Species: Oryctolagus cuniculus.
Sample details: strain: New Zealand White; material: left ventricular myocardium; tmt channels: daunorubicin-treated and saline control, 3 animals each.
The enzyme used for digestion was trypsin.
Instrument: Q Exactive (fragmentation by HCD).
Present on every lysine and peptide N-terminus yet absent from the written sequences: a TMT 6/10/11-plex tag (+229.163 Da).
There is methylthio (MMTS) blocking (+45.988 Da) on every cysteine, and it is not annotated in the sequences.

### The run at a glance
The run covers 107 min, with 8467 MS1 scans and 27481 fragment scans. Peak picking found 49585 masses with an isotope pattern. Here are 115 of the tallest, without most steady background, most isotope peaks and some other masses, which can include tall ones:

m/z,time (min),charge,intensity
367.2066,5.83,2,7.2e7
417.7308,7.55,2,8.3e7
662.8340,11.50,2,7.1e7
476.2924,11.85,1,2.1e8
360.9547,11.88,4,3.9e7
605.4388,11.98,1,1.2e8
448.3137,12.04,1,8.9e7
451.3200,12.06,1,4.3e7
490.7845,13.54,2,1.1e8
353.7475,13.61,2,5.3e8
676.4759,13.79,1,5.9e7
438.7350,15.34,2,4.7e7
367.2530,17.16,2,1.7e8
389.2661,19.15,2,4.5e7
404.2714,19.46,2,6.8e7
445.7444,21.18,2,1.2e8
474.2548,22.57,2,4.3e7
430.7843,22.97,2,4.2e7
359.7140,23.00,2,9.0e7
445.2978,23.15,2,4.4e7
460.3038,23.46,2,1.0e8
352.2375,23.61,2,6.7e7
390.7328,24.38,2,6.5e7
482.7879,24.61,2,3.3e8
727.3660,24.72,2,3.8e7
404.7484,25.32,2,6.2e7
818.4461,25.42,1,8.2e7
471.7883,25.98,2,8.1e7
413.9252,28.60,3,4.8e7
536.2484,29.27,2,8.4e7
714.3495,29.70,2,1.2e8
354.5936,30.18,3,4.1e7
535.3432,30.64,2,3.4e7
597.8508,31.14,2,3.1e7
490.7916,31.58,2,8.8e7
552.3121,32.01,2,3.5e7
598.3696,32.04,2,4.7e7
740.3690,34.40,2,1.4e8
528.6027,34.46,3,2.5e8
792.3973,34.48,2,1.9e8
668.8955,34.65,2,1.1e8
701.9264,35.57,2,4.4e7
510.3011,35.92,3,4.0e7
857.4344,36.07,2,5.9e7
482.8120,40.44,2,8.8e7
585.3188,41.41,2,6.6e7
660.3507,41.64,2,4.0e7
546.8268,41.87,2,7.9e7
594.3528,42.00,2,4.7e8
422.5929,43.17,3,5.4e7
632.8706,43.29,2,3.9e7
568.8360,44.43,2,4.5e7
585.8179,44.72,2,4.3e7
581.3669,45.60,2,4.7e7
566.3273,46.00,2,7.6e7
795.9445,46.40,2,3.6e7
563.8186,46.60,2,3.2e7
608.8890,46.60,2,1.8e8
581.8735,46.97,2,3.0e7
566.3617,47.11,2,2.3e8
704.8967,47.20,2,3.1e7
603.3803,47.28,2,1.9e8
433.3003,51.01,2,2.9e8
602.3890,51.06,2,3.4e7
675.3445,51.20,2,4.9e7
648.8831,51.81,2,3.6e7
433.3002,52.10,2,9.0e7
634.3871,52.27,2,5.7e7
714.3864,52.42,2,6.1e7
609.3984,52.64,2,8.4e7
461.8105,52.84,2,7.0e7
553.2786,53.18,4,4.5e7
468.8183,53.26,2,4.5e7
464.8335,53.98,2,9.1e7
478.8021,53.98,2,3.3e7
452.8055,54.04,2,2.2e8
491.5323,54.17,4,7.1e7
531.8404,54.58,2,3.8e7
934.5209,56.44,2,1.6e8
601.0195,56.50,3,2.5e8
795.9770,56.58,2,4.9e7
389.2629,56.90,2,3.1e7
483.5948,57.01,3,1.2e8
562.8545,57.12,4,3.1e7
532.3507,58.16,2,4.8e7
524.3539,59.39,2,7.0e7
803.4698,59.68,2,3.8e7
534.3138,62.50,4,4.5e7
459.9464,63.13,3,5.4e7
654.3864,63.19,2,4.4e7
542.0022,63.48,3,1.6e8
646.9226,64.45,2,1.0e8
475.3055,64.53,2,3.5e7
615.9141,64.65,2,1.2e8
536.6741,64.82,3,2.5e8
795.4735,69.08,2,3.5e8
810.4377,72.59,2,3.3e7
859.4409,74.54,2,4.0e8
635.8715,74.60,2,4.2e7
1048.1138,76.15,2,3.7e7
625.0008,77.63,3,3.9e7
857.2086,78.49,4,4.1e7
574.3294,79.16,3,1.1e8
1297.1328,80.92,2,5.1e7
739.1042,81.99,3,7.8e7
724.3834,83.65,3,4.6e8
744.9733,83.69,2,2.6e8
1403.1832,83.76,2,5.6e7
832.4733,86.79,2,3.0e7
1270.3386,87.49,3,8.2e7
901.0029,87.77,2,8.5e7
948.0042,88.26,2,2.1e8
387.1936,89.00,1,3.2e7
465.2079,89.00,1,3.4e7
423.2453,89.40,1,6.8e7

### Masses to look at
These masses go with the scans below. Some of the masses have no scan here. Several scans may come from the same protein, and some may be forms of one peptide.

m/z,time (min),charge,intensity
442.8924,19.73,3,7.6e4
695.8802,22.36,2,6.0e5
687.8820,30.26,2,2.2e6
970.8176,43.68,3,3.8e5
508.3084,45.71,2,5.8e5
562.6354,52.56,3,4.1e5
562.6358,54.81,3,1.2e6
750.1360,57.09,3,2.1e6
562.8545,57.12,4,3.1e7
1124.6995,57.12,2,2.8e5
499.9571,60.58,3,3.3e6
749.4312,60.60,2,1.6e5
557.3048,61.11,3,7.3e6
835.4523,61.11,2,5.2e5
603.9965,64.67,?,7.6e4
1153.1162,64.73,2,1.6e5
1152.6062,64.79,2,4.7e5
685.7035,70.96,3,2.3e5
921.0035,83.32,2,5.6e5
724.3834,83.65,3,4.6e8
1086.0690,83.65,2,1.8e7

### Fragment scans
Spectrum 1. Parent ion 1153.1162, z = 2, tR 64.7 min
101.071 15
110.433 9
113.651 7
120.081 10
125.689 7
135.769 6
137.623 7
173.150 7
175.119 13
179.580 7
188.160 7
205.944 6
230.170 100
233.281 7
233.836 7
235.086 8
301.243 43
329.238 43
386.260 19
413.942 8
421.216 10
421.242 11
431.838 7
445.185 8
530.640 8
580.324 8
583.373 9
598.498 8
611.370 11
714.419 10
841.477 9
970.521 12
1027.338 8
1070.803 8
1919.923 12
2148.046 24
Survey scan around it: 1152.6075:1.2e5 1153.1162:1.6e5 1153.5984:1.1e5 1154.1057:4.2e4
Sequences that fit:
1. VGPQMVEVQSQQFQINSR as its M+1 isotope (65%)
Protein: Gamma-sarcoglycan (SGCG, A0A5F9DSN9), if the peptide is right
Peaks accounted for:
101.071 15 Imm-Q
110.433 9 ?
113.651 7 ?
120.081 10 Imm-F
125.689 7 ?
135.769 6 ?
137.623 7 ?
173.150 7 ?
175.119 13 y1
179.580 7 ?
188.160 7 ?
205.944 6 ?
230.170 100 whole tag
233.281 7 ?
233.836 7 ?
235.086 8 ?
301.243 43 a1
329.238 43 b1
386.260 19 b2
413.942 8 ?
421.216 10 ?
421.242 11 ?
431.838 7 ?
445.185 8 ?
530.640 8 ?
580.324 8 ?
583.373 9 a4
598.498 8 ?
611.370 11 b4
714.419 10 ?
841.477 9 b6
970.521 12 b7
1027.338 8 ?
1070.803 8 ?
1919.923 12 ?
2148.046 24 ?

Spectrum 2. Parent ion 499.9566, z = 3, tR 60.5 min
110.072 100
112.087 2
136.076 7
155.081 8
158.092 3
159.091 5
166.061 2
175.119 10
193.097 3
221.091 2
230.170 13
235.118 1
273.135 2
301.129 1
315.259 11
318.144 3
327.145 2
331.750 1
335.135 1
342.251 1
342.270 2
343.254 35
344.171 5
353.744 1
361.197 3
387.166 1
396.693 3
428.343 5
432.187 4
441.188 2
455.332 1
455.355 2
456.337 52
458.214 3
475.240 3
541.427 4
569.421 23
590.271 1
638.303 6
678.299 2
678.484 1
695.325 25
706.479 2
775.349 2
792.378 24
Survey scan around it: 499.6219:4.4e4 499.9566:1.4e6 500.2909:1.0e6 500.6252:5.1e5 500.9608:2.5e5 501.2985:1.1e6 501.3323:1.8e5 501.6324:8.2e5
Sequences that fit:
1. IIIHPGYNWR (99%)
Protein: Thrombin (thrombin, Q28731)
Peaks accounted for:
110.072 100 Imm-H
112.087 2 Imm-R-NH3
136.076 7 Imm-Y
155.081 8 internal-PG
158.092 3 y1-NH3
159.091 5 Imm-W
166.061 2 ?
175.119 10 y1
193.097 3 internal-GY-CO
221.091 2 internal-GY
230.170 13 whole tag
235.118 1 internal-HP
273.135 2 internal-NW-CO
301.129 1 internal-NW
315.259 11 a1
318.144 3 internal-PGY
327.145 2 ?
331.750 1 ?
335.135 1 internal-GYN
342.251 1 ?
342.270 2 ?
343.254 35 b1
344.171 5 y2-NH3
353.744 1 b4²⁺
361.197 3 y2
387.166 1 ?
396.693 3 y6²⁺
428.343 5 a2
432.187 4 internal-PGYN
441.188 2 ?
455.332 1 ?
455.355 2 ?
456.337 52 b2
458.214 3 y3-NH3
475.240 3 y3
541.427 4 a3
569.421 23 b3
590.271 1 ?
638.303 6 y4
678.299 2 y5-NH3
678.484 1 a4
695.325 25 y5
706.479 2 b4
775.349 2 y6-NH3
792.378 24 y6

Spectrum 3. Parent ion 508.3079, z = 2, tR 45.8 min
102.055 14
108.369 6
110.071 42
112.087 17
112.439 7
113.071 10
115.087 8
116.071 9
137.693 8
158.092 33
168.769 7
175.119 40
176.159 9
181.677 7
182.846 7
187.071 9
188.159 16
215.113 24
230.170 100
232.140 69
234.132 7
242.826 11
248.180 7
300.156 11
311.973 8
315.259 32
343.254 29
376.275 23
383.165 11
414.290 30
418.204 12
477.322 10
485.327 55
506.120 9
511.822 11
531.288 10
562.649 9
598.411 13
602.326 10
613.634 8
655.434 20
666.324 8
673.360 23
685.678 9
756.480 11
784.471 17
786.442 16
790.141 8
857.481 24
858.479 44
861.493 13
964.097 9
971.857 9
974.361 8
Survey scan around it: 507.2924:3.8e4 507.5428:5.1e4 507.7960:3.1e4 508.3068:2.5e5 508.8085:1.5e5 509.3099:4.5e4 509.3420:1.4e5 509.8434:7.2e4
Sequences that fit:
1. LAALGEGR (99%)
Protein: Cardiomyopathy associated 5 (CMYA5, A0A5F9D171)
Peaks accounted for:
102.055 14 Imm-E
108.369 6 ?
110.071 42 ?
112.087 17 Imm-R-NH3
112.439 7 ?
113.071 10 ?
115.087 8 ?
116.071 9 ?
137.693 8 ?
158.092 33 y1-NH3
168.769 7 ?
175.119 40 y1
176.159 9 ?
181.677 7 ?
182.846 7 ?
187.071 9 internal-GE
188.159 16 ?
215.113 24 y2-NH3
230.170 100 whole tag
232.140 69 y2
234.132 7 ?
242.826 11 ?
248.180 7 ?
300.156 11 internal-LGE
311.973 8 ?
315.259 32 a1
343.254 29 b1
376.275 23 ?
383.165 11 ?
414.290 30 b2
418.204 12 y4
477.322 10 ?
485.327 55 b3
506.120 9 ?
511.822 11 ?
531.288 10 y5
562.649 9 ?
598.411 13 b4
602.326 10 y6
613.634 8 ?
655.434 20 b5
666.324 8 ?
673.360 23 y7
685.678 9 ?
756.480 11 a6
784.471 17 b6
786.442 16 ?
790.141 8 ?
857.481 24 ?
858.479 44 ?
861.493 13 ?
964.097 9 ?
971.857 9 ?
974.361 8 ?

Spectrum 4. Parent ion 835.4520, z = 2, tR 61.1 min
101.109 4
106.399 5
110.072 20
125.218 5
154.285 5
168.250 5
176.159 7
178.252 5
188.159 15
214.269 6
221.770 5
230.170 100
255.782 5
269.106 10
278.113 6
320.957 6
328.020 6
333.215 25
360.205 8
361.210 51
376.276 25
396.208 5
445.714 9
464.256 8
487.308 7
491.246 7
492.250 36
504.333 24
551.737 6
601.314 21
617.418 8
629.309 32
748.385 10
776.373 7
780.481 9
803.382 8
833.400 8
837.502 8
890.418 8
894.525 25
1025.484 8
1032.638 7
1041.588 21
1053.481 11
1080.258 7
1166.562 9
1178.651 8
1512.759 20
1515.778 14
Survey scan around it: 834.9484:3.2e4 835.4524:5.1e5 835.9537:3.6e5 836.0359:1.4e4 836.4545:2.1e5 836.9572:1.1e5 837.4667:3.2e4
Sequences that fit:
1. MMHFGGYIQK (99%)
Protein: Troponin T, cardiac muscle (TNNT2, P09741)
Peaks accounted for:
101.109 4 ?
106.399 5 ?
110.072 20 Imm-H
125.218 5 ?
154.285 5 ?
168.250 5 ?
176.159 7 ?
178.252 5 ?
188.159 15 ?
214.269 6 ?
221.770 5 ?
230.170 100 whole tag
255.782 5 ?
269.106 10 internal-MH
278.113 6 internal-GGY
320.957 6 ?
328.020 6 ?
333.215 25 a1
360.205 8 ?
361.210 51 b1
376.276 25 y1
396.208 5 ?
445.714 9 b6²⁺
464.256 8 a2
487.308 7 y2-NH3
491.246 7 ?
492.250 36 b2
504.333 24 y2
551.737 6 ?
601.314 21 a3
617.418 8 y3
629.309 32 b3
748.385 10 a4
776.373 7 b4
780.481 9 y4
803.382 8 ?
833.400 8 b5
837.502 8 y5
890.418 8 b6
894.525 25 y6
1025.484 8 a7
1032.638 7 ?
1041.588 21 y7
1053.481 11 b7
1080.258 7 ?
1166.562 9 b8
1178.651 8 y8
1512.759 20 ?
1515.778 14 ?

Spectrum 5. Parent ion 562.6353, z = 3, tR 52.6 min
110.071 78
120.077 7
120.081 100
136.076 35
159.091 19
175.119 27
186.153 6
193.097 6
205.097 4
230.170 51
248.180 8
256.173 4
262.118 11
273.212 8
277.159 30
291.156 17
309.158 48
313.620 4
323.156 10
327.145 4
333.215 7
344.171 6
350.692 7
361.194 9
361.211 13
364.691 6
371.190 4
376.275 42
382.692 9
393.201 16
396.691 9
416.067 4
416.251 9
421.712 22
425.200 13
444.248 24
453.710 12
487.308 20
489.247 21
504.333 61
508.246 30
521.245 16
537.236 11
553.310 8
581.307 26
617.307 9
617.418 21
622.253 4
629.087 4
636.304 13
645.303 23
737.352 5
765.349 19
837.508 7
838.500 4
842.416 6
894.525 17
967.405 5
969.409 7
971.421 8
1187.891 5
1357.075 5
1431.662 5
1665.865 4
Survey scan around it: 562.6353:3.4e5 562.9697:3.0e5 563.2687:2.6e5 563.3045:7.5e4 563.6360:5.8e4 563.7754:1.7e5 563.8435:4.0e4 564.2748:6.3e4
Against scan 4, this peptide measures about 15.99 Da heavier. Recurring here: scan 4's b1, y1, y2, y3, y5 and y6. Moved by the same mass, divided by the ion's charge: scan 4's b2 to 508.25, b3 to 645.30, b6²⁺ to 453.71.
Sequences that fit:
1. MM(ox)HFGGYIQK (98%)
Protein: Troponin T, cardiac muscle (TNNT2, P09741)
Peaks accounted for:
110.071 78 Imm-H
120.077 7 ?
120.081 100 Imm-F
136.076 35 Imm-Y
159.091 19 ?
175.119 27 ?
186.153 6 ?
193.097 6 ?
205.097 4 internal-FG
230.170 51 whole tag
248.180 8 ?
256.173 4 ?
262.118 11 internal-FGG
273.212 8 ?
277.159 30 ?
291.156 17 ?
309.158 48 ?
313.620 4 ?
323.156 10 b3²⁺
327.145 4 ?
333.215 7 a1
344.171 6 ?
350.692 7 ?
361.194 9 ?
361.211 13 b1
364.691 6 ?
371.190 4 ?
376.275 42 y1
382.692 9 ?
393.201 16 ?
396.691 9 b4²⁺
416.067 4 ?
416.251 9 ?
421.712 22 ?
425.200 13 b5²⁺
444.248 24 b2-CH4SO
453.710 12 b6²⁺
487.308 20 y2-NH3
489.247 21 ?
504.333 61 y2
508.246 30 b2
521.245 16 ?
537.236 11 ?
553.310 8 ?
581.307 26 b3-CH4SO
617.307 9 a3
617.418 21 y3
622.253 4 ?
629.087 4 ?
636.304 13 ?
645.303 23 b3
737.352 5 ?
765.349 19 ?
837.508 7 y5
838.500 4 ?
842.416 6 b6-CH4SO
894.525 17 y6
967.405 5 ?
969.409 7 ?
971.421 8 ?
1187.891 5 ?
1357.075 5 ?
1431.662 5 ?
1665.865 4 ?

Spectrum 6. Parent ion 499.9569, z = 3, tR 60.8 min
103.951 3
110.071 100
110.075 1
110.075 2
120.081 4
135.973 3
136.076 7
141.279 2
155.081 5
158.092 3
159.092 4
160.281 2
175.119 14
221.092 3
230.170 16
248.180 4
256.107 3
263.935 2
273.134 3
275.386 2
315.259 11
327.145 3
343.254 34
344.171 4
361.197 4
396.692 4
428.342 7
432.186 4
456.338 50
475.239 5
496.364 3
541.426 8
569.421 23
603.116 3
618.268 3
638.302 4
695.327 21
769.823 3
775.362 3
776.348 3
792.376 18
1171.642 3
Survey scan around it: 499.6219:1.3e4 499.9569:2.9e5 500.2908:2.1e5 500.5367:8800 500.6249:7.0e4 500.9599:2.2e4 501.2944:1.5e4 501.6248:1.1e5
Same precursor as scan 2 and at about the same time. Shared peaks include scan 2's b3, y1, y2, y3, y4, y5, y6 and y6²⁺.
Sequences that fit:
1. IIIHPGYNWR (99%)
Protein: Thrombin (thrombin, Q28731)
Peaks accounted for:
103.951 3 ?
110.071 100 Imm-H
110.075 1 ?
110.075 2 ?
120.081 4 ?
135.973 3 ?
136.076 7 Imm-Y
141.279 2 ?
155.081 5 internal-PG
158.092 3 y1-NH3
159.092 4 Imm-W
160.281 2 ?
175.119 14 y1
221.092 3 internal-GY
230.170 16 whole tag
248.180 4 ?
256.107 3 ?
263.935 2 ?
273.134 3 ?
275.386 2 ?
315.259 11 a1
327.145 3 ?
343.254 34 b1
344.171 4 y2-NH3
361.197 4 y2
396.692 4 y6²⁺
428.342 7 a2
432.186 4 internal-PGYN
456.338 50 b2
475.239 5 y3
496.364 3 ?
541.426 8 a3
569.421 23 b3
603.116 3 ?
618.268 3 internal-PGYNW
638.302 4 y4
695.327 21 y5
769.823 3 ?
775.362 3 ?
776.348 3 ?
792.376 18 y6
1171.642 3 ?

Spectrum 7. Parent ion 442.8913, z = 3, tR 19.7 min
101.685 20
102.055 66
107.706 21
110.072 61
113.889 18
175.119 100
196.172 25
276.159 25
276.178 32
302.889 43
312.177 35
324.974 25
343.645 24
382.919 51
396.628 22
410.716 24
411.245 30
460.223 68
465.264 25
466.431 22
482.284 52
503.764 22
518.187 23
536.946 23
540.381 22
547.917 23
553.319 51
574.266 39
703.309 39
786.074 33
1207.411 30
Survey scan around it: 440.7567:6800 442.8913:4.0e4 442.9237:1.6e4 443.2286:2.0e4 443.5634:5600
Sequences that fit:
1. DDNEAAAVHR (99%)
Protein: Cardiomyopathy associated 5 (CMYA5, A0A5F9D171)
Peaks accounted for:
101.685 20 ?
102.055 66 Imm-E
107.706 21 ?
110.072 61 Imm-H
113.889 18 ?
175.119 100 y1
196.172 25 ?
276.159 25 ?
276.178 32 ?
302.889 43 ?
312.177 35 y2
324.974 25 ?
343.645 24 ?
382.919 51 ?
396.628 22 ?
410.716 24 ?
411.245 30 y3
460.223 68 b2
465.264 25 ?
466.431 22 ?
482.284 52 y4
503.764 22 ?
518.187 23 ?
536.946 23 ?
540.381 22 ?
547.917 23 ?
553.319 51 y5
574.266 39 b3
703.309 39 b4
786.074 33 ?
1207.411 30 ?

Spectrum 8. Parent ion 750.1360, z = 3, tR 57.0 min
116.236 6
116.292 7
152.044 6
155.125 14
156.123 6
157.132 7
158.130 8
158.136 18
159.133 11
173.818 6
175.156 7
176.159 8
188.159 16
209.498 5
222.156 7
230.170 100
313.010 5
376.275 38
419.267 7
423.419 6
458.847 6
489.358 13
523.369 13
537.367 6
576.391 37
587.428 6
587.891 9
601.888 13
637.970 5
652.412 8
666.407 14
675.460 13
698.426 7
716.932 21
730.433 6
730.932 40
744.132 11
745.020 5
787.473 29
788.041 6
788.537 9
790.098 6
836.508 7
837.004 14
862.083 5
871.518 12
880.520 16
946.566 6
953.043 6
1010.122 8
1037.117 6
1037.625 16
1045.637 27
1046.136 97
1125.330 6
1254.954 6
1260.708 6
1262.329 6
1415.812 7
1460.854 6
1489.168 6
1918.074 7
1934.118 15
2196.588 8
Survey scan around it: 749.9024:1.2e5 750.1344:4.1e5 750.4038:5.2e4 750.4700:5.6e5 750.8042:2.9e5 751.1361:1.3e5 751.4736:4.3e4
Sequences that fit:
1. KKEEEELVSLK (99%)
Protein: Troponin T, cardiac muscle (TNNT2, P09741)
Peaks accounted for:
116.236 6 ?
116.292 7 ?
152.044 6 ?
155.125 14 ?
156.123 6 ?
157.132 7 ?
158.130 8 ?
158.136 18 ?
159.133 11 ?
173.818 6 ?
175.156 7 ?
176.159 8 ?
188.159 16 ?
209.498 5 ?
222.156 7 ?
230.170 100 whole tag
313.010 5 ?
376.275 38 y1
419.267 7 ?
423.419 6 ?
458.847 6 ?
489.358 13 y2
523.369 13 ?
537.367 6 b3²⁺
576.391 37 y3
587.428 6 b1
587.891 9 ?
601.888 13 b4²⁺
637.970 5 ?
652.412 8 ?
666.407 14 b5²⁺
675.460 13 y4
698.426 7 ?
716.932 21 ?
730.433 6 ?
730.932 40 b6²⁺
744.132 11 precursor-H2O³⁺
745.020 5 ?
787.473 29 b7²⁺
788.041 6 ?
788.537 9 y5
790.098 6 ?
836.508 7 ?
837.004 14 b8²⁺
862.083 5 ?
871.518 12 b9-H2O²⁺
880.520 16 b9²⁺
946.566 6 ?
953.043 6 ?
1010.122 8 ?
1037.117 6 ?
1037.625 16 ?
1045.637 27 ?
1046.136 97 ?
1125.330 6 ?
1254.954 6 ?
1260.708 6 ?
1262.329 6 ?
1415.812 7 ?
1460.854 6 b6
1489.168 6 ?
1918.074 7 ?
1934.118 15 ?
2196.588 8 ?

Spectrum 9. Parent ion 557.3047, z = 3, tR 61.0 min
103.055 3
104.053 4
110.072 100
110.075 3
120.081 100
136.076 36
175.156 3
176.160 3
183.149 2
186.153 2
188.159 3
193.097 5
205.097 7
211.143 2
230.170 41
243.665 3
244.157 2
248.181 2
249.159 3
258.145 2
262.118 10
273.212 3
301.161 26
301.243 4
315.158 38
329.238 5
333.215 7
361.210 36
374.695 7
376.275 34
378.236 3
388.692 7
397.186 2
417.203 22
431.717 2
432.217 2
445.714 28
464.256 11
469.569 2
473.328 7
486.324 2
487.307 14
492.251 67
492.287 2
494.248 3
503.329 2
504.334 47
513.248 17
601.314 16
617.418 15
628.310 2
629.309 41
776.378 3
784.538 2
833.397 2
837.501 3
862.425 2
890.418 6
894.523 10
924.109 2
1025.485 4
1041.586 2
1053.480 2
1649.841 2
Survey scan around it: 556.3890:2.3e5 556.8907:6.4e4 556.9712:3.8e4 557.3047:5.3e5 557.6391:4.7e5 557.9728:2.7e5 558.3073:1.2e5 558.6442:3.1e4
Same neutral mass as scan 4, at another charge and at about the same time. Shared peaks include scan 4's b6²⁺, b7, y1, y2, y3, y5, y6 and y7.
Sequences that fit:
1. MMHFGGYIQK (99%)
Protein: Troponin T, cardiac muscle (TNNT2, P09741)
Peaks accounted for:
103.055 3 ?
104.053 4 Imm-M
110.072 100 Imm-H
110.075 3 ?
120.081 100 Imm-F
136.076 36 Imm-Y
175.156 3 ?
176.160 3 ?
183.149 2 ?
186.153 2 ?
188.159 3 ?
193.097 5 ?
205.097 7 internal-FG
211.143 2 ?
230.170 41 whole tag
243.665 3 ?
244.157 2 y2-NH3²⁺
248.181 2 ?
249.159 3 ?
258.145 2 ?
262.118 10 internal-FGG
273.212 3 ?
301.161 26 ?
301.243 4 ?
315.158 38 b3²⁺
329.238 5 ?
333.215 7 a1
361.210 36 b1
374.695 7 ?
376.275 34 y1
378.236 3 ?
388.692 7 b4²⁺
397.186 2 ?
417.203 22 b5²⁺
431.717 2 ?
432.217 2 ?
445.714 28 b6²⁺
464.256 11 a2
469.569 2 ?
473.328 7 ?
486.324 2 y2-H2O
487.307 14 y2-NH3
492.251 67 b2
492.287 2 ?
494.248 3 ?
503.329 2 ?
504.334 47 y2
513.248 17 ?
601.314 16 a3
617.418 15 y3
628.310 2 ?
629.309 41 b3
776.378 3 b4
784.538 2 ?
833.397 2 b5
837.501 3 y5
862.425 2 a6
890.418 6 b6
894.523 10 y6
924.109 2 ?
1025.485 4 a7
1041.586 2 y7
1053.480 2 b7
1649.841 2 ?

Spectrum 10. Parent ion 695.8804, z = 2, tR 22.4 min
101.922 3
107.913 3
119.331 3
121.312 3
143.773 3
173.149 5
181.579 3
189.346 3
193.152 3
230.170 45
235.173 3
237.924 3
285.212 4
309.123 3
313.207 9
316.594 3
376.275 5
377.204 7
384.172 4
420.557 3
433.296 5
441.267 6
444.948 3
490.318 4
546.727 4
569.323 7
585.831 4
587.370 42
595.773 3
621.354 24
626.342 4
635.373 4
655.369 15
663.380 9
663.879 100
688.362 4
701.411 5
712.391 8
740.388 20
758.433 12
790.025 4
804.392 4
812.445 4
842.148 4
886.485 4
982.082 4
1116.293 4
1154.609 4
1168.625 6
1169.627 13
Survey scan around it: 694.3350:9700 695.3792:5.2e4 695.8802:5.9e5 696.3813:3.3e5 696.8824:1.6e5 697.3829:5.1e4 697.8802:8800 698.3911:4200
Sequences that fit:
1. M(ox)QQGNPGGK (99%)
Protein: LIM domain containing preferred translocation partner in lipoma (LPP, G1T1X2)
Peaks accounted for:
101.922 3 ?
107.913 3 ?
119.331 3 ?
121.312 3 ?
143.773 3 ?
173.149 5 ?
181.579 3 ?
189.346 3 ?
193.152 3 ?
230.170 45 whole tag
235.173 3 ?
237.924 3 ?
285.212 4 ?
309.123 3 ?
313.207 9 ?
316.594 3 ?
376.275 5 y1
377.204 7 b1
384.172 4 ?
420.557 3 ?
433.296 5 y2
441.267 6 b2-CH4SO
444.948 3 ?
490.318 4 y3
546.727 4 ?
569.323 7 b3-CH4SO
585.831 4 ?
587.370 42 y4
595.773 3 ?
621.354 24 ?
626.342 4 b4-CH4SO
635.373 4 ?
655.369 15 ?
663.380 9 ?
663.879 100 precursor-CH4SO²⁺
688.362 4 ?
701.411 5 y5
712.391 8 ?
740.388 20 b5-CH4SO
758.433 12 y6
790.025 4 ?
804.392 4 b5
812.445 4 ?
842.148 4 ?
886.485 4 y7
982.082 4 ?
1116.293 4 ?
1154.609 4 ?
1168.625 6 ?
1169.627 13 ?

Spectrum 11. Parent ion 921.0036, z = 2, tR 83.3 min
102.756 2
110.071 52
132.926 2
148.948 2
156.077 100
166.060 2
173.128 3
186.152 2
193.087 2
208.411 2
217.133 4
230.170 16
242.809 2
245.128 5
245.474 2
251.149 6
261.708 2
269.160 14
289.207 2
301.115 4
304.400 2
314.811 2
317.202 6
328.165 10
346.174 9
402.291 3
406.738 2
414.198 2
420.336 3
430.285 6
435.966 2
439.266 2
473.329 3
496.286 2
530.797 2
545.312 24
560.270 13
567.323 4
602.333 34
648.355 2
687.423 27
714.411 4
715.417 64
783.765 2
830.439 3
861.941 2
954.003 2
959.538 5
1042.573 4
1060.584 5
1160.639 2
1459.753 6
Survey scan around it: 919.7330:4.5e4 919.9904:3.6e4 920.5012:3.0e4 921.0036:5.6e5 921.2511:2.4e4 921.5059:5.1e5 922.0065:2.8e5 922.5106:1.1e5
Sequences that fit:
1. SLDGIPFTVDAGGLIH (99%)
Protein: LIM domain containing preferred translocation partner in lipoma (LPP, G1T1X2)
Peaks accounted for:
102.756 2 ?
110.071 52 Imm-H
132.926 2 ?
148.948 2 ?
156.077 100 y1
166.060 2 ?
173.128 3 ?
186.152 2 ?
193.087 2 ?
208.411 2 ?
217.133 4 internal-PF-CO
230.170 16 whole tag
242.809 2 ?
245.128 5 internal-PF
245.474 2 ?
251.149 6 y2-H2O
261.708 2 ?
269.160 14 y2
289.207 2 a1
301.115 4 internal-DAGG
304.400 2 ?
314.811 2 ?
317.202 6 b1
328.165 10 internal-PFT-H2O
346.174 9 internal-PFT
402.291 3 a2
406.738 2 ?
414.198 2 ?
420.336 3 ?
430.285 6 b2
435.966 2 ?
439.266 2 y4
473.329 3 ?
496.286 2 y5
530.797 2 ?
545.312 24 b3
560.270 13 internal-PFTVD
567.323 4 y6
602.333 34 b4
648.355 2 ?
687.423 27 a5
714.411 4 ?
715.417 64 b5
783.765 2 ?
830.439 3 ?
861.941 2 ?
954.003 2 ?
959.538 5 b7
1042.573 4 b8-H2O
1060.584 5 b8
1160.639 2 ?
1459.753 6 b13

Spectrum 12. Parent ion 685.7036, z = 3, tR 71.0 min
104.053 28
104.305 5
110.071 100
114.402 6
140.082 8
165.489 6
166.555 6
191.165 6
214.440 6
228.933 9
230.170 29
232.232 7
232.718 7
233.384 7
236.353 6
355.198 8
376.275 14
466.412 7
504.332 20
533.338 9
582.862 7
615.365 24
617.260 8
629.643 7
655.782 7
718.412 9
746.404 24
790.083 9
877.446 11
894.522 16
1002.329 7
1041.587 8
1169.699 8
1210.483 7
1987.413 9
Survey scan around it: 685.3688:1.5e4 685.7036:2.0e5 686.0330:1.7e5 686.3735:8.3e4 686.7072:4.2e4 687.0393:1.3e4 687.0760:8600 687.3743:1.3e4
Relative to scan 9, the neutral mass is about 385.20 Da heavier. The peaks in common include that scan's y1, y2, y6 and y7. Moved by the same mass: that scan's b1 to 746.40 (b5 here), b2 to 877.45 (b6 here).
Sequences that fit:
1. ALSNMMHFGGYIQK (99%)
Protein: Troponin T, cardiac muscle (TNNT2, P09741)
Peaks accounted for:
104.053 28 Imm-M
104.305 5 ?
110.071 100 Imm-H
114.402 6 ?
140.082 8 ?
165.489 6 ?
166.555 6 ?
191.165 6 ?
214.440 6 ?
228.933 9 ?
230.170 29 whole tag
232.232 7 ?
232.718 7 ?
233.384 7 ?
236.353 6 ?
355.198 8 ?
376.275 14 y1
466.412 7 ?
504.332 20 y2
533.338 9 ?
582.862 7 ?
615.365 24 b4
617.260 8 ?
629.643 7 ?
655.782 7 ?
718.412 9 a5
746.404 24 b5
790.083 9 ?
877.446 11 b6
894.522 16 y6
1002.329 7 ?
1041.587 8 y7
1169.699 8 ?
1210.483 7 ?
1987.413 9 ?

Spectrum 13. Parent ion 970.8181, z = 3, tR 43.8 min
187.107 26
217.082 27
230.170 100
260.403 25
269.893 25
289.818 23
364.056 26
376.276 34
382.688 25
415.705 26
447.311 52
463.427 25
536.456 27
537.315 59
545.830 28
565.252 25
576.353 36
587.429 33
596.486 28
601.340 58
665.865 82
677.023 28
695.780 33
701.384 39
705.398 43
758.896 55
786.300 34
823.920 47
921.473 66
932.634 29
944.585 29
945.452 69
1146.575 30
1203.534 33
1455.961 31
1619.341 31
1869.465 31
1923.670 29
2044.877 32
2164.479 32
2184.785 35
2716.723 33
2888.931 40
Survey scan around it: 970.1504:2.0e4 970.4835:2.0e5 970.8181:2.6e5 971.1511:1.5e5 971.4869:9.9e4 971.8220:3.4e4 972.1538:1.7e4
Sequences that fit:
1. KVEEEQEADEEDVSEEEAK as its M+1 isotope (99%)
Protein: Thioredoxin-related transmembrane protein 1 (TMX1, G1TWC3)
Peaks accounted for:
187.107 26 internal-VS
217.082 27 internal-SE
230.170 100 whole tag
260.403 25 ?
269.893 25 ?
289.818 23 ?
364.056 26 ?
376.276 34 y1
382.688 25 ?
415.705 26 ?
447.311 52 y2
463.427 25 ?
536.456 27 ?
537.315 59 b5²⁺
545.830 28 ?
565.252 25 ?
576.353 36 y3
587.429 33 b1
596.486 28 ?
601.340 58 b6²⁺
665.865 82 b7²⁺
677.023 28 ?
695.780 33 ?
701.384 39 b8²⁺
705.398 43 y4
758.896 55 b9²⁺
786.300 34 ?
823.920 47 ?
921.473 66 y6
932.634 29 ?
944.585 29 b4
945.452 69 b12²⁺
1146.575 30 ?
1203.534 33 ?
1455.961 31 ?
1619.341 31 ?
1869.465 31 ?
1923.670 29 ?
2044.877 32 ?
2164.479 32 ?
2184.785 35 ?
2716.723 33 ?
2888.931 40 ?

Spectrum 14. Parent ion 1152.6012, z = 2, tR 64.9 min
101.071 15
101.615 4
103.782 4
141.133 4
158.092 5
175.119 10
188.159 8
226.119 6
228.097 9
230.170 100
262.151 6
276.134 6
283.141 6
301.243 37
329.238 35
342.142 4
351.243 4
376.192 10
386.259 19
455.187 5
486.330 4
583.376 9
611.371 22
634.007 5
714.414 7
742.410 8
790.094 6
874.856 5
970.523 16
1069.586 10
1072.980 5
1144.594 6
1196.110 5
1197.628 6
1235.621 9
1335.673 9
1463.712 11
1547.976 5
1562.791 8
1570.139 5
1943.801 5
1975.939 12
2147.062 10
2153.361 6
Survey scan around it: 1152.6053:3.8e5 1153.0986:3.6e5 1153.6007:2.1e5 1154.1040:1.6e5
Sequences that fit:
1. VGPQMVEVQSQQFQINSR (99%)
Protein: Gamma-sarcoglycan (SGCG, A0A5F9DSN9)
Peaks accounted for:
101.071 15 Imm-Q
101.615 4 ?
103.782 4 ?
141.133 4 ?
158.092 5 y1-NH3
175.119 10 y1
188.159 8 ?
226.119 6 internal-PQ
228.097 9 ?
230.170 100 whole tag
262.151 6 y2
276.134 6 internal-QF
283.141 6 internal-GPQ
301.243 37 a1
329.238 35 b1
342.142 4 ?
351.243 4 ?
376.192 10 y3
386.259 19 b2
455.187 5 ?
486.330 4 ?
583.376 9 a4
611.371 22 b4
634.007 5 ?
714.414 7 a5
742.410 8 b5
790.094 6 ?
874.856 5 ?
970.523 16 b7
1069.586 10 b8
1072.980 5 ?
1144.594 6 ?
1196.110 5 ?
1197.628 6 ?
1235.621 9 y10
1335.673 9 ?
1463.712 11 y12
1547.976 5 ?
1562.791 8 y13
1570.139 5 ?
1943.801 5 ?
1975.939 12 y17
2147.062 10 ?
2153.361 6 ?

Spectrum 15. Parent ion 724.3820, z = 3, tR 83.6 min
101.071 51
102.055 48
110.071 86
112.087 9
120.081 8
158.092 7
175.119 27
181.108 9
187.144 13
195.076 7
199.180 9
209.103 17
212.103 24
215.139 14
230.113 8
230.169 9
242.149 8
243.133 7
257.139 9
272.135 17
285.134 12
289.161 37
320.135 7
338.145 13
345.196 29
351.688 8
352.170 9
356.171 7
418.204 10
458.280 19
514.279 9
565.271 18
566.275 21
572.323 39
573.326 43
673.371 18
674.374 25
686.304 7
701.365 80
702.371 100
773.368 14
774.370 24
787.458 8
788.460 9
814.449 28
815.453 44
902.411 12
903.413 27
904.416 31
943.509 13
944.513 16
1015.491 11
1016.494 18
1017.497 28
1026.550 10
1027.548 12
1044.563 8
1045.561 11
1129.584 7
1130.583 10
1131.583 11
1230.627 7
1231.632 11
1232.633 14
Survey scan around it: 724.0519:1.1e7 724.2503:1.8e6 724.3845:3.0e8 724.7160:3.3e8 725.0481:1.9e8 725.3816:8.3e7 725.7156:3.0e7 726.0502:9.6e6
Sequences that fit:
1. DLNELQTLIEAHFENR (99%)
Protein: Troponin T, cardiac muscle (TNNT2, P09741)
Peaks accounted for:
101.071 51 Imm-Q
102.055 48 Imm-E
110.071 86 Imm-H
112.087 9 Imm-R-NH3
120.081 8 Imm-F
158.092 7 y1-NH3
175.119 27 y1
181.108 9 ?
187.144 13 ?
195.076 7 ?
199.180 9 ?
209.103 17 ?
212.103 24 ?
215.139 14 ?
230.113 8 ?
230.169 9 whole tag
242.149 8 ?
243.133 7 ?
257.139 9 ?
272.135 17 y2-NH3
285.134 12 ?
289.161 37 y2
320.135 7 internal-EAH-H2O
338.145 13 internal-EAH
345.196 29 b1
351.688 8 ?
352.170 9 ?
356.171 7 internal-AHF
418.204 10 y3
458.280 19 b2
514.279 9 ?
565.271 18 y4
566.275 21 ?
572.323 39 b3
573.326 43 ?
673.371 18 a4
674.374 25 ?
686.304 7 ?
701.365 80 b4
702.371 100 ?
773.368 14 y6
774.370 24 ?
787.458 8 ?
788.460 9 ?
814.449 28 b5
815.453 44 ?
902.411 12 y7
903.413 27 ?
904.416 31 ?
943.509 13 ?
944.513 16 ?
1015.491 11 y8
1016.494 18 ?
1017.497 28 ?
1026.550 10 ?
1027.548 12 ?
1044.563 8 ?
1045.561 11 ?
1129.584 7 ?
1130.583 10 ?
1131.583 11 ?
1230.627 7 ?
1231.632 11 ?
1232.633 14 ?

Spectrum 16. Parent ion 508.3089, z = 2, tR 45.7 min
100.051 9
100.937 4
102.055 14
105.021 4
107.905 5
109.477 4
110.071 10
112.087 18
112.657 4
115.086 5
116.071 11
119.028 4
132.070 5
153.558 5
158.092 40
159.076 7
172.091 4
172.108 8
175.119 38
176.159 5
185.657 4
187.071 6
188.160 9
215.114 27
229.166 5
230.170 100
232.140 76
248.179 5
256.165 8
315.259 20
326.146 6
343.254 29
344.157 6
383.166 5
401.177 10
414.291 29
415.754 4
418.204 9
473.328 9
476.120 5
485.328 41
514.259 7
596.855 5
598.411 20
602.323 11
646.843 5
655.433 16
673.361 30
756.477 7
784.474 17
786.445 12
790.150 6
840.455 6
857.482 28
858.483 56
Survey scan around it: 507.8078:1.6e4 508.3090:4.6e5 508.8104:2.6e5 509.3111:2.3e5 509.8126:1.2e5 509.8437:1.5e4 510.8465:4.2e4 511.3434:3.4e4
The same precursor as scan 3 and at about the same time. The peaks in common include scan 3's b4, b5, b6, y1, y2, y4, y6 and y7.
Sequences that fit:
1. LAALGEGR (99%)
Protein: Cardiomyopathy associated 5 (CMYA5, A0A5F9D171)
Peaks accounted for:
100.051 9 ?
100.937 4 ?
102.055 14 Imm-E
105.021 4 ?
107.905 5 ?
109.477 4 ?
110.071 10 ?
112.087 18 Imm-R-NH3
112.657 4 ?
115.086 5 ?
116.071 11 ?
119.028 4 ?
132.070 5 ?
153.558 5 ?
158.092 40 y1-NH3
159.076 7 internal-GE-CO
172.091 4 ?
172.108 8 ?
175.119 38 y1
176.159 5 ?
185.657 4 ?
187.071 6 internal-GE
188.160 9 ?
215.114 27 y2-NH3
229.166 5 ?
230.170 100 whole tag
232.140 76 y2
248.179 5 ?
256.165 8 internal-AAL
315.259 20 a1
326.146 6 ?
343.254 29 b1
344.157 6 y3-NH3
383.166 5 ?
401.177 10 y4-NH3
414.291 29 b2
415.754 4 ?
418.204 9 y4
473.328 9 ?
476.120 5 ?
485.328 41 b3
514.259 7 y5-NH3
596.855 5 ?
598.411 20 b4
602.323 11 y6
646.843 5 ?
655.433 16 b5
673.361 30 y7
756.477 7 a6
784.474 17 b6
786.445 12 ?
790.150 6 ?
840.455 6 ?
857.482 28 ?
858.483 56 ?

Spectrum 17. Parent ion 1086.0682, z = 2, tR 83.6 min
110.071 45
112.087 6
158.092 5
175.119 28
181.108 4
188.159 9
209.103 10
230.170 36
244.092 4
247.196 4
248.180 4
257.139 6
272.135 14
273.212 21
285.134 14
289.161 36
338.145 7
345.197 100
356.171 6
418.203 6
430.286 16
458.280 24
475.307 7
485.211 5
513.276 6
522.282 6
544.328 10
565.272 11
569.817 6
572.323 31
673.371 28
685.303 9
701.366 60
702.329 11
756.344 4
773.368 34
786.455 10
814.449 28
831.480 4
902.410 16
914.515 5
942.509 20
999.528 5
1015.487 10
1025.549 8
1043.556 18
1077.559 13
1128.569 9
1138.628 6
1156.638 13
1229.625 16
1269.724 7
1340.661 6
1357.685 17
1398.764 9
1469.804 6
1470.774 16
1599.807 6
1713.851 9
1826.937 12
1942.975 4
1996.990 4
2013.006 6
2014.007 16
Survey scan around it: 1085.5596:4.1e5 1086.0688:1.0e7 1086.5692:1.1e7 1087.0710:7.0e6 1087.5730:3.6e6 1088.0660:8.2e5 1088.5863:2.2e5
Same neutral mass as scan 15, in a different charge state and at about the same time. The peaks in common include scan 15's b5, y1, y2, y3, y4, y6, y7 and y8.
Sequences that fit:
1. DLNELQTLIEAHFENR (99%)
Protein: Troponin T, cardiac muscle (TNNT2, P09741)
Peaks accounted for:
110.071 45 Imm-H
112.087 6 Imm-R-NH3
158.092 5 y1-NH3
175.119 28 y1
181.108 4 internal-AH-CO
188.159 9 ?
209.103 10 internal-AH
230.170 36 whole tag
244.092 4 internal-NE
247.196 4 ?
248.180 4 ?
257.139 6 internal-HF-CO
272.135 14 y2-NH3
273.212 21 ?
285.134 14 internal-HF
289.161 36 y2
338.145 7 internal-EAH
345.197 100 b1
356.171 6 internal-AHF
418.203 6 y3
430.286 16 a2
458.280 24 b2
475.307 7 ?
485.211 5 internal-EAHF
513.276 6 ?
522.282 6 ?
544.328 10 a3
565.272 11 y4
569.817 6 ?
572.323 31 b3
673.371 28 a4
685.303 9 y5-NH3
701.366 60 b4
702.329 11 y5
756.344 4 y6-NH3
773.368 34 y6
786.455 10 a5
814.449 28 b5
831.480 4 ?
902.410 16 y7
914.515 5 a6
942.509 20 b6
999.528 5 ?
1015.487 10 y8
1025.549 8 b7-H2O
1043.556 18 b7
1077.559 13 precursor-NH3²⁺
1128.569 9 y9
1138.628 6 b8-H2O
1156.638 13 b8
1229.625 16 y10
1269.724 7 b9
1340.661 6 y11-NH3
1357.685 17 y11
1398.764 9 b10
1469.804 6 b11
1470.774 16 y12
1599.807 6 y13
1713.851 9 y14
1826.937 12 y15
1942.975 4 ?
1996.990 4 ?
2013.006 6 ?
2014.007 16 ?

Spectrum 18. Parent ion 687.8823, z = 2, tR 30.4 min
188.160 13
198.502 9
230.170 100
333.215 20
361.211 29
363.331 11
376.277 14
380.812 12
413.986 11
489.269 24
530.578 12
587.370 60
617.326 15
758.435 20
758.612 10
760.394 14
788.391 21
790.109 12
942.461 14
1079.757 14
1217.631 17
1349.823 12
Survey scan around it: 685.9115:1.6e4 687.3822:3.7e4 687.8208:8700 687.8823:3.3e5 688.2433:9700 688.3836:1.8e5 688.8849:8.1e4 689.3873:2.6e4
Against scan 10, the neutral mass is about 16.00 Da lighter. Recurring here: that scan's y1, y4 and y6. Moved by the same mass: scan 10's b1 to 361.21, b5 to 788.39.
Sequences that fit:
1. MQQGNPGGK (99%)
Protein: LIM domain containing preferred translocation partner in lipoma (LPP, G1T1X2)
Peaks accounted for:
188.160 13 ?
198.502 9 ?
230.170 100 whole tag
333.215 20 a1
361.211 29 b1
363.331 11 ?
376.277 14 y1
380.812 12 ?
413.986 11 ?
489.269 24 b2
530.578 12 ?
587.370 60 y4
617.326 15 b3
758.435 20 y6
758.612 10 ?
760.394 14 a5
788.391 21 b5
790.109 12 ?
942.461 14 b7
1079.757 14 ?
1217.631 17 ?
1349.823 12 ?

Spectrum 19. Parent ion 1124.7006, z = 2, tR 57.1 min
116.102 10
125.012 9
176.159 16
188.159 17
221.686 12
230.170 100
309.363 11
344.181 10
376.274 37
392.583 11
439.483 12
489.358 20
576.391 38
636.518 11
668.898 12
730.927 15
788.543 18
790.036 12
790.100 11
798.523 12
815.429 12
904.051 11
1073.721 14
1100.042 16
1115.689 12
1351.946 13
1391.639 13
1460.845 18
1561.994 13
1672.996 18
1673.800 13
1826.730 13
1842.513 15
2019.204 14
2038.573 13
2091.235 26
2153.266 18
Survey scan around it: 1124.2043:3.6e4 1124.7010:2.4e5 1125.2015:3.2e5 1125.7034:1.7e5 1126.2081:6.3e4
The same neutral mass as scan 8, in a different charge state and at about the same time. Recurring here: that scan's b6, b6²⁺, y1, y2, y3 and y5.
Sequences that fit:
1. KKEEEELVSLK (98%)
Protein: Troponin T, cardiac muscle (TNNT2, P09741)
Peaks accounted for:
116.102 10 ?
125.012 9 ?
176.159 16 ?
188.159 17 ?
221.686 12 ?
230.170 100 whole tag
309.363 11 ?
344.181 10 ?
376.274 37 y1
392.583 11 ?
439.483 12 ?
489.358 20 y2
576.391 38 y3
636.518 11 ?
668.898 12 ?
730.927 15 b6²⁺
788.543 18 y5
790.036 12 ?
790.100 11 ?
798.523 12 ?
815.429 12 ?
904.051 11 ?
1073.721 14 b3
1100.042 16 ?
1115.689 12 precursor-H2O²⁺
1351.946 13 ?
1391.639 13 ?
1460.845 18 b6
1561.994 13 ?
1672.996 18 b8
1673.800 13 ?
1826.730 13 ?
1842.513 15 ?
2019.204 14 ?
2038.573 13 ?
2091.235 26 ?
2153.266 18 ?

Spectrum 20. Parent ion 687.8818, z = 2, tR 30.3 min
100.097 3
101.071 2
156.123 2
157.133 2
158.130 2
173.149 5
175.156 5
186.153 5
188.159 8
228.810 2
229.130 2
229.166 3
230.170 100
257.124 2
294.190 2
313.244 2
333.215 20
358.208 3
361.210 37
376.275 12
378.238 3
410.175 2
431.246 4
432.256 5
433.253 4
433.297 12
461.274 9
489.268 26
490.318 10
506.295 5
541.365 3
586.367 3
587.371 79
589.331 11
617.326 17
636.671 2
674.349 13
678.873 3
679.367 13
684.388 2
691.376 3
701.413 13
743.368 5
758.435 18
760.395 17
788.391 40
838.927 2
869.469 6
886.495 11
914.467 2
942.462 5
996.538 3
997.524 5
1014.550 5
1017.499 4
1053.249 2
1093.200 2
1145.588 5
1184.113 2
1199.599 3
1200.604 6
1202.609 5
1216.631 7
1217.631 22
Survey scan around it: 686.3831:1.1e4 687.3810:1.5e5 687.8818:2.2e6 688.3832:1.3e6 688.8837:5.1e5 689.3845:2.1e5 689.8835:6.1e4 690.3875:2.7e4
The same precursor as scan 18 and at about the same time. Recurring here: that scan's b1, b2, b3, b5, b7, y1, y4 and y6.
Sequences that fit:
1. MQQGNPGGK (99%)
Protein: LIM domain containing preferred translocation partner in lipoma (LPP, G1T1X2)
Peaks accounted for:
100.097 3 ?
101.071 2 Imm-Q
156.123 2 ?
157.133 2 ?
158.130 2 ?
173.149 5 ?
175.156 5 ?
186.153 5 ?
188.159 8 ?
228.810 2 ?
229.130 2 internal-QQ-CO
229.166 3 ?
230.170 100 whole tag
257.124 2 internal-QQ
294.190 2 y4²⁺
313.244 2 ?
333.215 20 a1
358.208 3 ?
361.210 37 b1
376.275 12 y1
378.238 3 ?
410.175 2 ?
431.246 4 ?
432.256 5 ?
433.253 4 ?
433.297 12 y2
461.274 9 a2
489.268 26 b2
490.318 10 y3
506.295 5 ?
541.365 3 ?
586.367 3 ?
587.371 79 y4
589.331 11 a3
617.326 17 b3
636.671 2 ?
674.349 13 b4
678.873 3 precursor-H2O²⁺
679.367 13 precursor-NH3²⁺
684.388 2 y5-NH3
691.376 3 ?
701.413 13 y5
743.368 5 ?
758.435 18 y6
760.395 17 a5
788.391 40 b5
838.927 2 ?
869.469 6 y7-NH3
886.495 11 y7
914.467 2 a7
942.462 5 b7
996.538 3 ?
997.524 5 y8-NH3
1014.550 5 y8
1017.499 4 ?
1053.249 2 ?
1093.200 2 ?
1145.588 5 ?
1184.113 2 ?
1199.599 3 ?
1200.604 6 ?
1202.609 5 ?
1216.631 7 ?
1217.631 22 ?

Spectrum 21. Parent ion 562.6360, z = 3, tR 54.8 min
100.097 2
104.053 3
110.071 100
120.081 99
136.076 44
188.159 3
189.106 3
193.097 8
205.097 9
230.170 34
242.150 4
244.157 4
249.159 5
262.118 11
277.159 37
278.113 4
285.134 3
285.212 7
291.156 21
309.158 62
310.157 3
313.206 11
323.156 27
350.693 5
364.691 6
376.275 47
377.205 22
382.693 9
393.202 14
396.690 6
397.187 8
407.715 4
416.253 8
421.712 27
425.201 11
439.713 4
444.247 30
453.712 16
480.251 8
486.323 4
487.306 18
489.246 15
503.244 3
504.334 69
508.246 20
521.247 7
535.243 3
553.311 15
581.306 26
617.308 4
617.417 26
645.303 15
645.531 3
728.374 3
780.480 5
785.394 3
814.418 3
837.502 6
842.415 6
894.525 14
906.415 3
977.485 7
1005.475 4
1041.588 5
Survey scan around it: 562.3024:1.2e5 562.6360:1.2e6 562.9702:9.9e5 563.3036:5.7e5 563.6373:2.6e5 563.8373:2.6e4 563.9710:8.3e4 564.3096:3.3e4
Same precursor as scan 5, but 2 min later. A modification may sit on another residue here, which would move the fragments between the two sites. Recurring here: scan 5's b4²⁺, b5²⁺, b6²⁺, y1, y2, y3, y5 and y6.
Sequences that fit:
1. M(ox)MHFGGYIQK (98%)
Protein: Troponin T, cardiac muscle (TNNT2, P09741)
Peaks accounted for:
100.097 2 ?
104.053 3 Imm-M
110.071 100 Imm-H
120.081 99 Imm-F
136.076 44 Imm-Y
188.159 3 ?
189.106 3 ?
193.097 8 ?
205.097 9 internal-FG
230.170 34 whole tag
242.150 4 internal-IQ
244.157 4 y2-NH3²⁺
249.159 5 ?
262.118 11 internal-FGG
277.159 37 ?
278.113 4 internal-GGY
285.134 3 internal-HF
285.212 7 ?
291.156 21 ?
309.158 62 ?
310.157 3 ?
313.206 11 ?
323.156 27 b3²⁺
350.693 5 ?
364.691 6 ?
376.275 47 y1
377.205 22 b1
382.693 9 ?
393.202 14 ?
396.690 6 b4²⁺
397.187 8 ?
407.715 4 ?
416.253 8 ?
421.712 27 ?
425.201 11 b5²⁺
439.713 4 ?
444.247 30 b2-CH4SO
453.712 16 b6²⁺
480.251 8 a2
486.323 4 y2-H2O
487.306 18 y2-NH3
489.246 15 ?
503.244 3 ?
504.334 69 y2
508.246 20 b2
521.247 7 ?
535.243 3 b7²⁺
553.311 15 ?
581.306 26 b3-CH4SO
617.308 4 a3
617.417 26 y3
645.303 15 b3
645.531 3 ?
728.374 3 b4-CH4SO
780.480 5 y4
785.394 3 b5-CH4SO
814.418 3 ?
837.502 6 y5
842.415 6 b6-CH4SO
894.525 14 y6
906.415 3 b6
977.485 7 ?
1005.475 4 b7-CH4SO
1041.588 5 y7

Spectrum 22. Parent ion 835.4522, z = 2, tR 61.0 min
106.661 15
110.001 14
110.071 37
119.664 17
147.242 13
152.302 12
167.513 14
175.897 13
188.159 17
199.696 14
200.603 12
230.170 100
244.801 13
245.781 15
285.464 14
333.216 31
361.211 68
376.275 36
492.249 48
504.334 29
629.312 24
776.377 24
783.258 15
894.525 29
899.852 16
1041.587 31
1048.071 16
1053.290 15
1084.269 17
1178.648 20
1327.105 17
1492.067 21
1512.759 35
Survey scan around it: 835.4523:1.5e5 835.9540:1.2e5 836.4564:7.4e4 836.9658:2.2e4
Same precursor as scan 4 and at about the same time. Shared peaks include scan 4's b2, b3, b4, y1, y2, y6, y7 and y8.
Sequences that fit:
1. MMHFGGYIQK (99%)
Protein: Troponin T, cardiac muscle (TNNT2, P09741)
Peaks accounted for:
106.661 15 ?
110.001 14 ?
110.071 37 Imm-H
119.664 17 ?
147.242 13 ?
152.302 12 ?
167.513 14 ?
175.897 13 ?
188.159 17 ?
199.696 14 ?
200.603 12 ?
230.170 100 whole tag
244.801 13 ?
245.781 15 ?
285.464 14 ?
333.216 31 a1
361.211 68 b1
376.275 36 y1
492.249 48 b2
504.334 29 y2
629.312 24 b3
776.377 24 b4
783.258 15 ?
894.525 29 y6
899.852 16 ?
1041.587 31 y7
1048.071 16 ?
1053.290 15 ?
1084.269 17 ?
1178.648 20 y8
1327.105 17 ?
1492.067 21 ?
1512.759 35 ?

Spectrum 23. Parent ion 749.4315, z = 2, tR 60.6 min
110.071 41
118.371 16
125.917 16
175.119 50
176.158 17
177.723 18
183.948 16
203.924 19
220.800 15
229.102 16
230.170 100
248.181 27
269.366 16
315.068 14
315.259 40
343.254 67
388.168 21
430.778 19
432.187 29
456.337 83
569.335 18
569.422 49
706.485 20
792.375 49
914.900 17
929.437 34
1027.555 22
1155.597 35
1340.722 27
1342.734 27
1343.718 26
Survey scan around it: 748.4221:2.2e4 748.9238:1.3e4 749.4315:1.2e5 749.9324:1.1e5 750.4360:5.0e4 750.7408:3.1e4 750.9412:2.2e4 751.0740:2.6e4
The same neutral mass as scan 6, at another charge and at about the same time. The peaks in common include that scan's b1, b2, b3, y1 and y6.
Sequences that fit:
1. IIIHPGYNWR (99%)
Protein: Thrombin (thrombin, Q28731)
Peaks accounted for:
110.071 41 Imm-H
118.371 16 ?
125.917 16 ?
175.119 50 y1
176.158 17 ?
177.723 18 ?
183.948 16 ?
203.924 19 ?
220.800 15 ?
229.102 16 ?
230.170 100 whole tag
248.181 27 ?
269.366 16 ?
315.068 14 ?
315.259 40 a1
343.254 67 b1
388.168 21 ?
430.778 19 b6²⁺
432.187 29 internal-PGYN
456.337 83 b2
569.335 18 b8²⁺
569.422 49 b3
706.485 20 b4
792.375 49 y6
914.900 17 ?
929.437 34 y7
1027.555 22 ?
1155.597 35 y9
1340.722 27 ?
1342.734 27 ?
1343.718 26 ?

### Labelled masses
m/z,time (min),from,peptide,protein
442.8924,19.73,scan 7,DDNEAAAVHR,CMYA5
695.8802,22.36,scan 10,M(ox)QQGNPGGK,LPP
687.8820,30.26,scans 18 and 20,MQQGNPGGK,LPP
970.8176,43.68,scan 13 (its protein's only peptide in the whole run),KVEEEQEADEEDVSEEEAK as its M+1 isotope,TMX1 (rests on one peptide)
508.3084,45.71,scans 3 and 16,LAALGEGR,CMYA5
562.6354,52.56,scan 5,MM(ox)HFGGYIQK,TNNT2
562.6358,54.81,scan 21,M(ox)MHFGGYIQK,TNNT2
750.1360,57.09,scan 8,KKEEEELVSLK,TNNT2
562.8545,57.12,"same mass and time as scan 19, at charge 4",KKEEEELVSLK,TNNT2
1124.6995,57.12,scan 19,KKEEEELVSLK,TNNT2
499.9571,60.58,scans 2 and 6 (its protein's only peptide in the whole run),IIIHPGYNWR,thrombin (rests on one peptide)
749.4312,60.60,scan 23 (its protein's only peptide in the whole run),IIIHPGYNWR,thrombin (rests on one peptide)
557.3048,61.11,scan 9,MMHFGGYIQK,TNNT2
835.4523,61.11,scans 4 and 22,MMHFGGYIQK,TNNT2
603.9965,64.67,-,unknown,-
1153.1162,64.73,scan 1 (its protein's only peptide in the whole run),VGPQMVEVQSQQFQINSR as its M+1 isotope (uncertain),"SGCG, if the peptide is right (rests on one peptide)"
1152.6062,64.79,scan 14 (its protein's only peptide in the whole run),VGPQMVEVQSQQFQINSR,SGCG (rests on one peptide)
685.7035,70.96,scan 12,ALSNMMHFGGYIQK,TNNT2
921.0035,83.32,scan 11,SLDGIPFTVDAGGLIH,LPP
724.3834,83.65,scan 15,DLNELQTLIEAHFENR,TNNT2
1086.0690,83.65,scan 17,DLNELQTLIEAHFENR,TNNT2

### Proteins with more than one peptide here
- Scans 3, 7 and 16: 2 peptides of Cardiomyopathy associated 5 (CMYA5, A0A5F9D171). These scans cover residues 2150-2157 and 2598-2607 of its 3683 residues.
- Scans 4, 5, 8, 9, 12, 15, 17, 19, 21 and 22: 4 peptides of Troponin T, cardiac muscle (TNNT2, P09741). These scans cover residues 112-138 and 190-203 of its 301 residues.
- Scans 10, 11, 18 and 20: 2 peptides of LIM domain containing preferred translocation partner in lipoma (LPP, G1T1X2). These scans cover residues 101-109 and 509-524 of its 623 residues.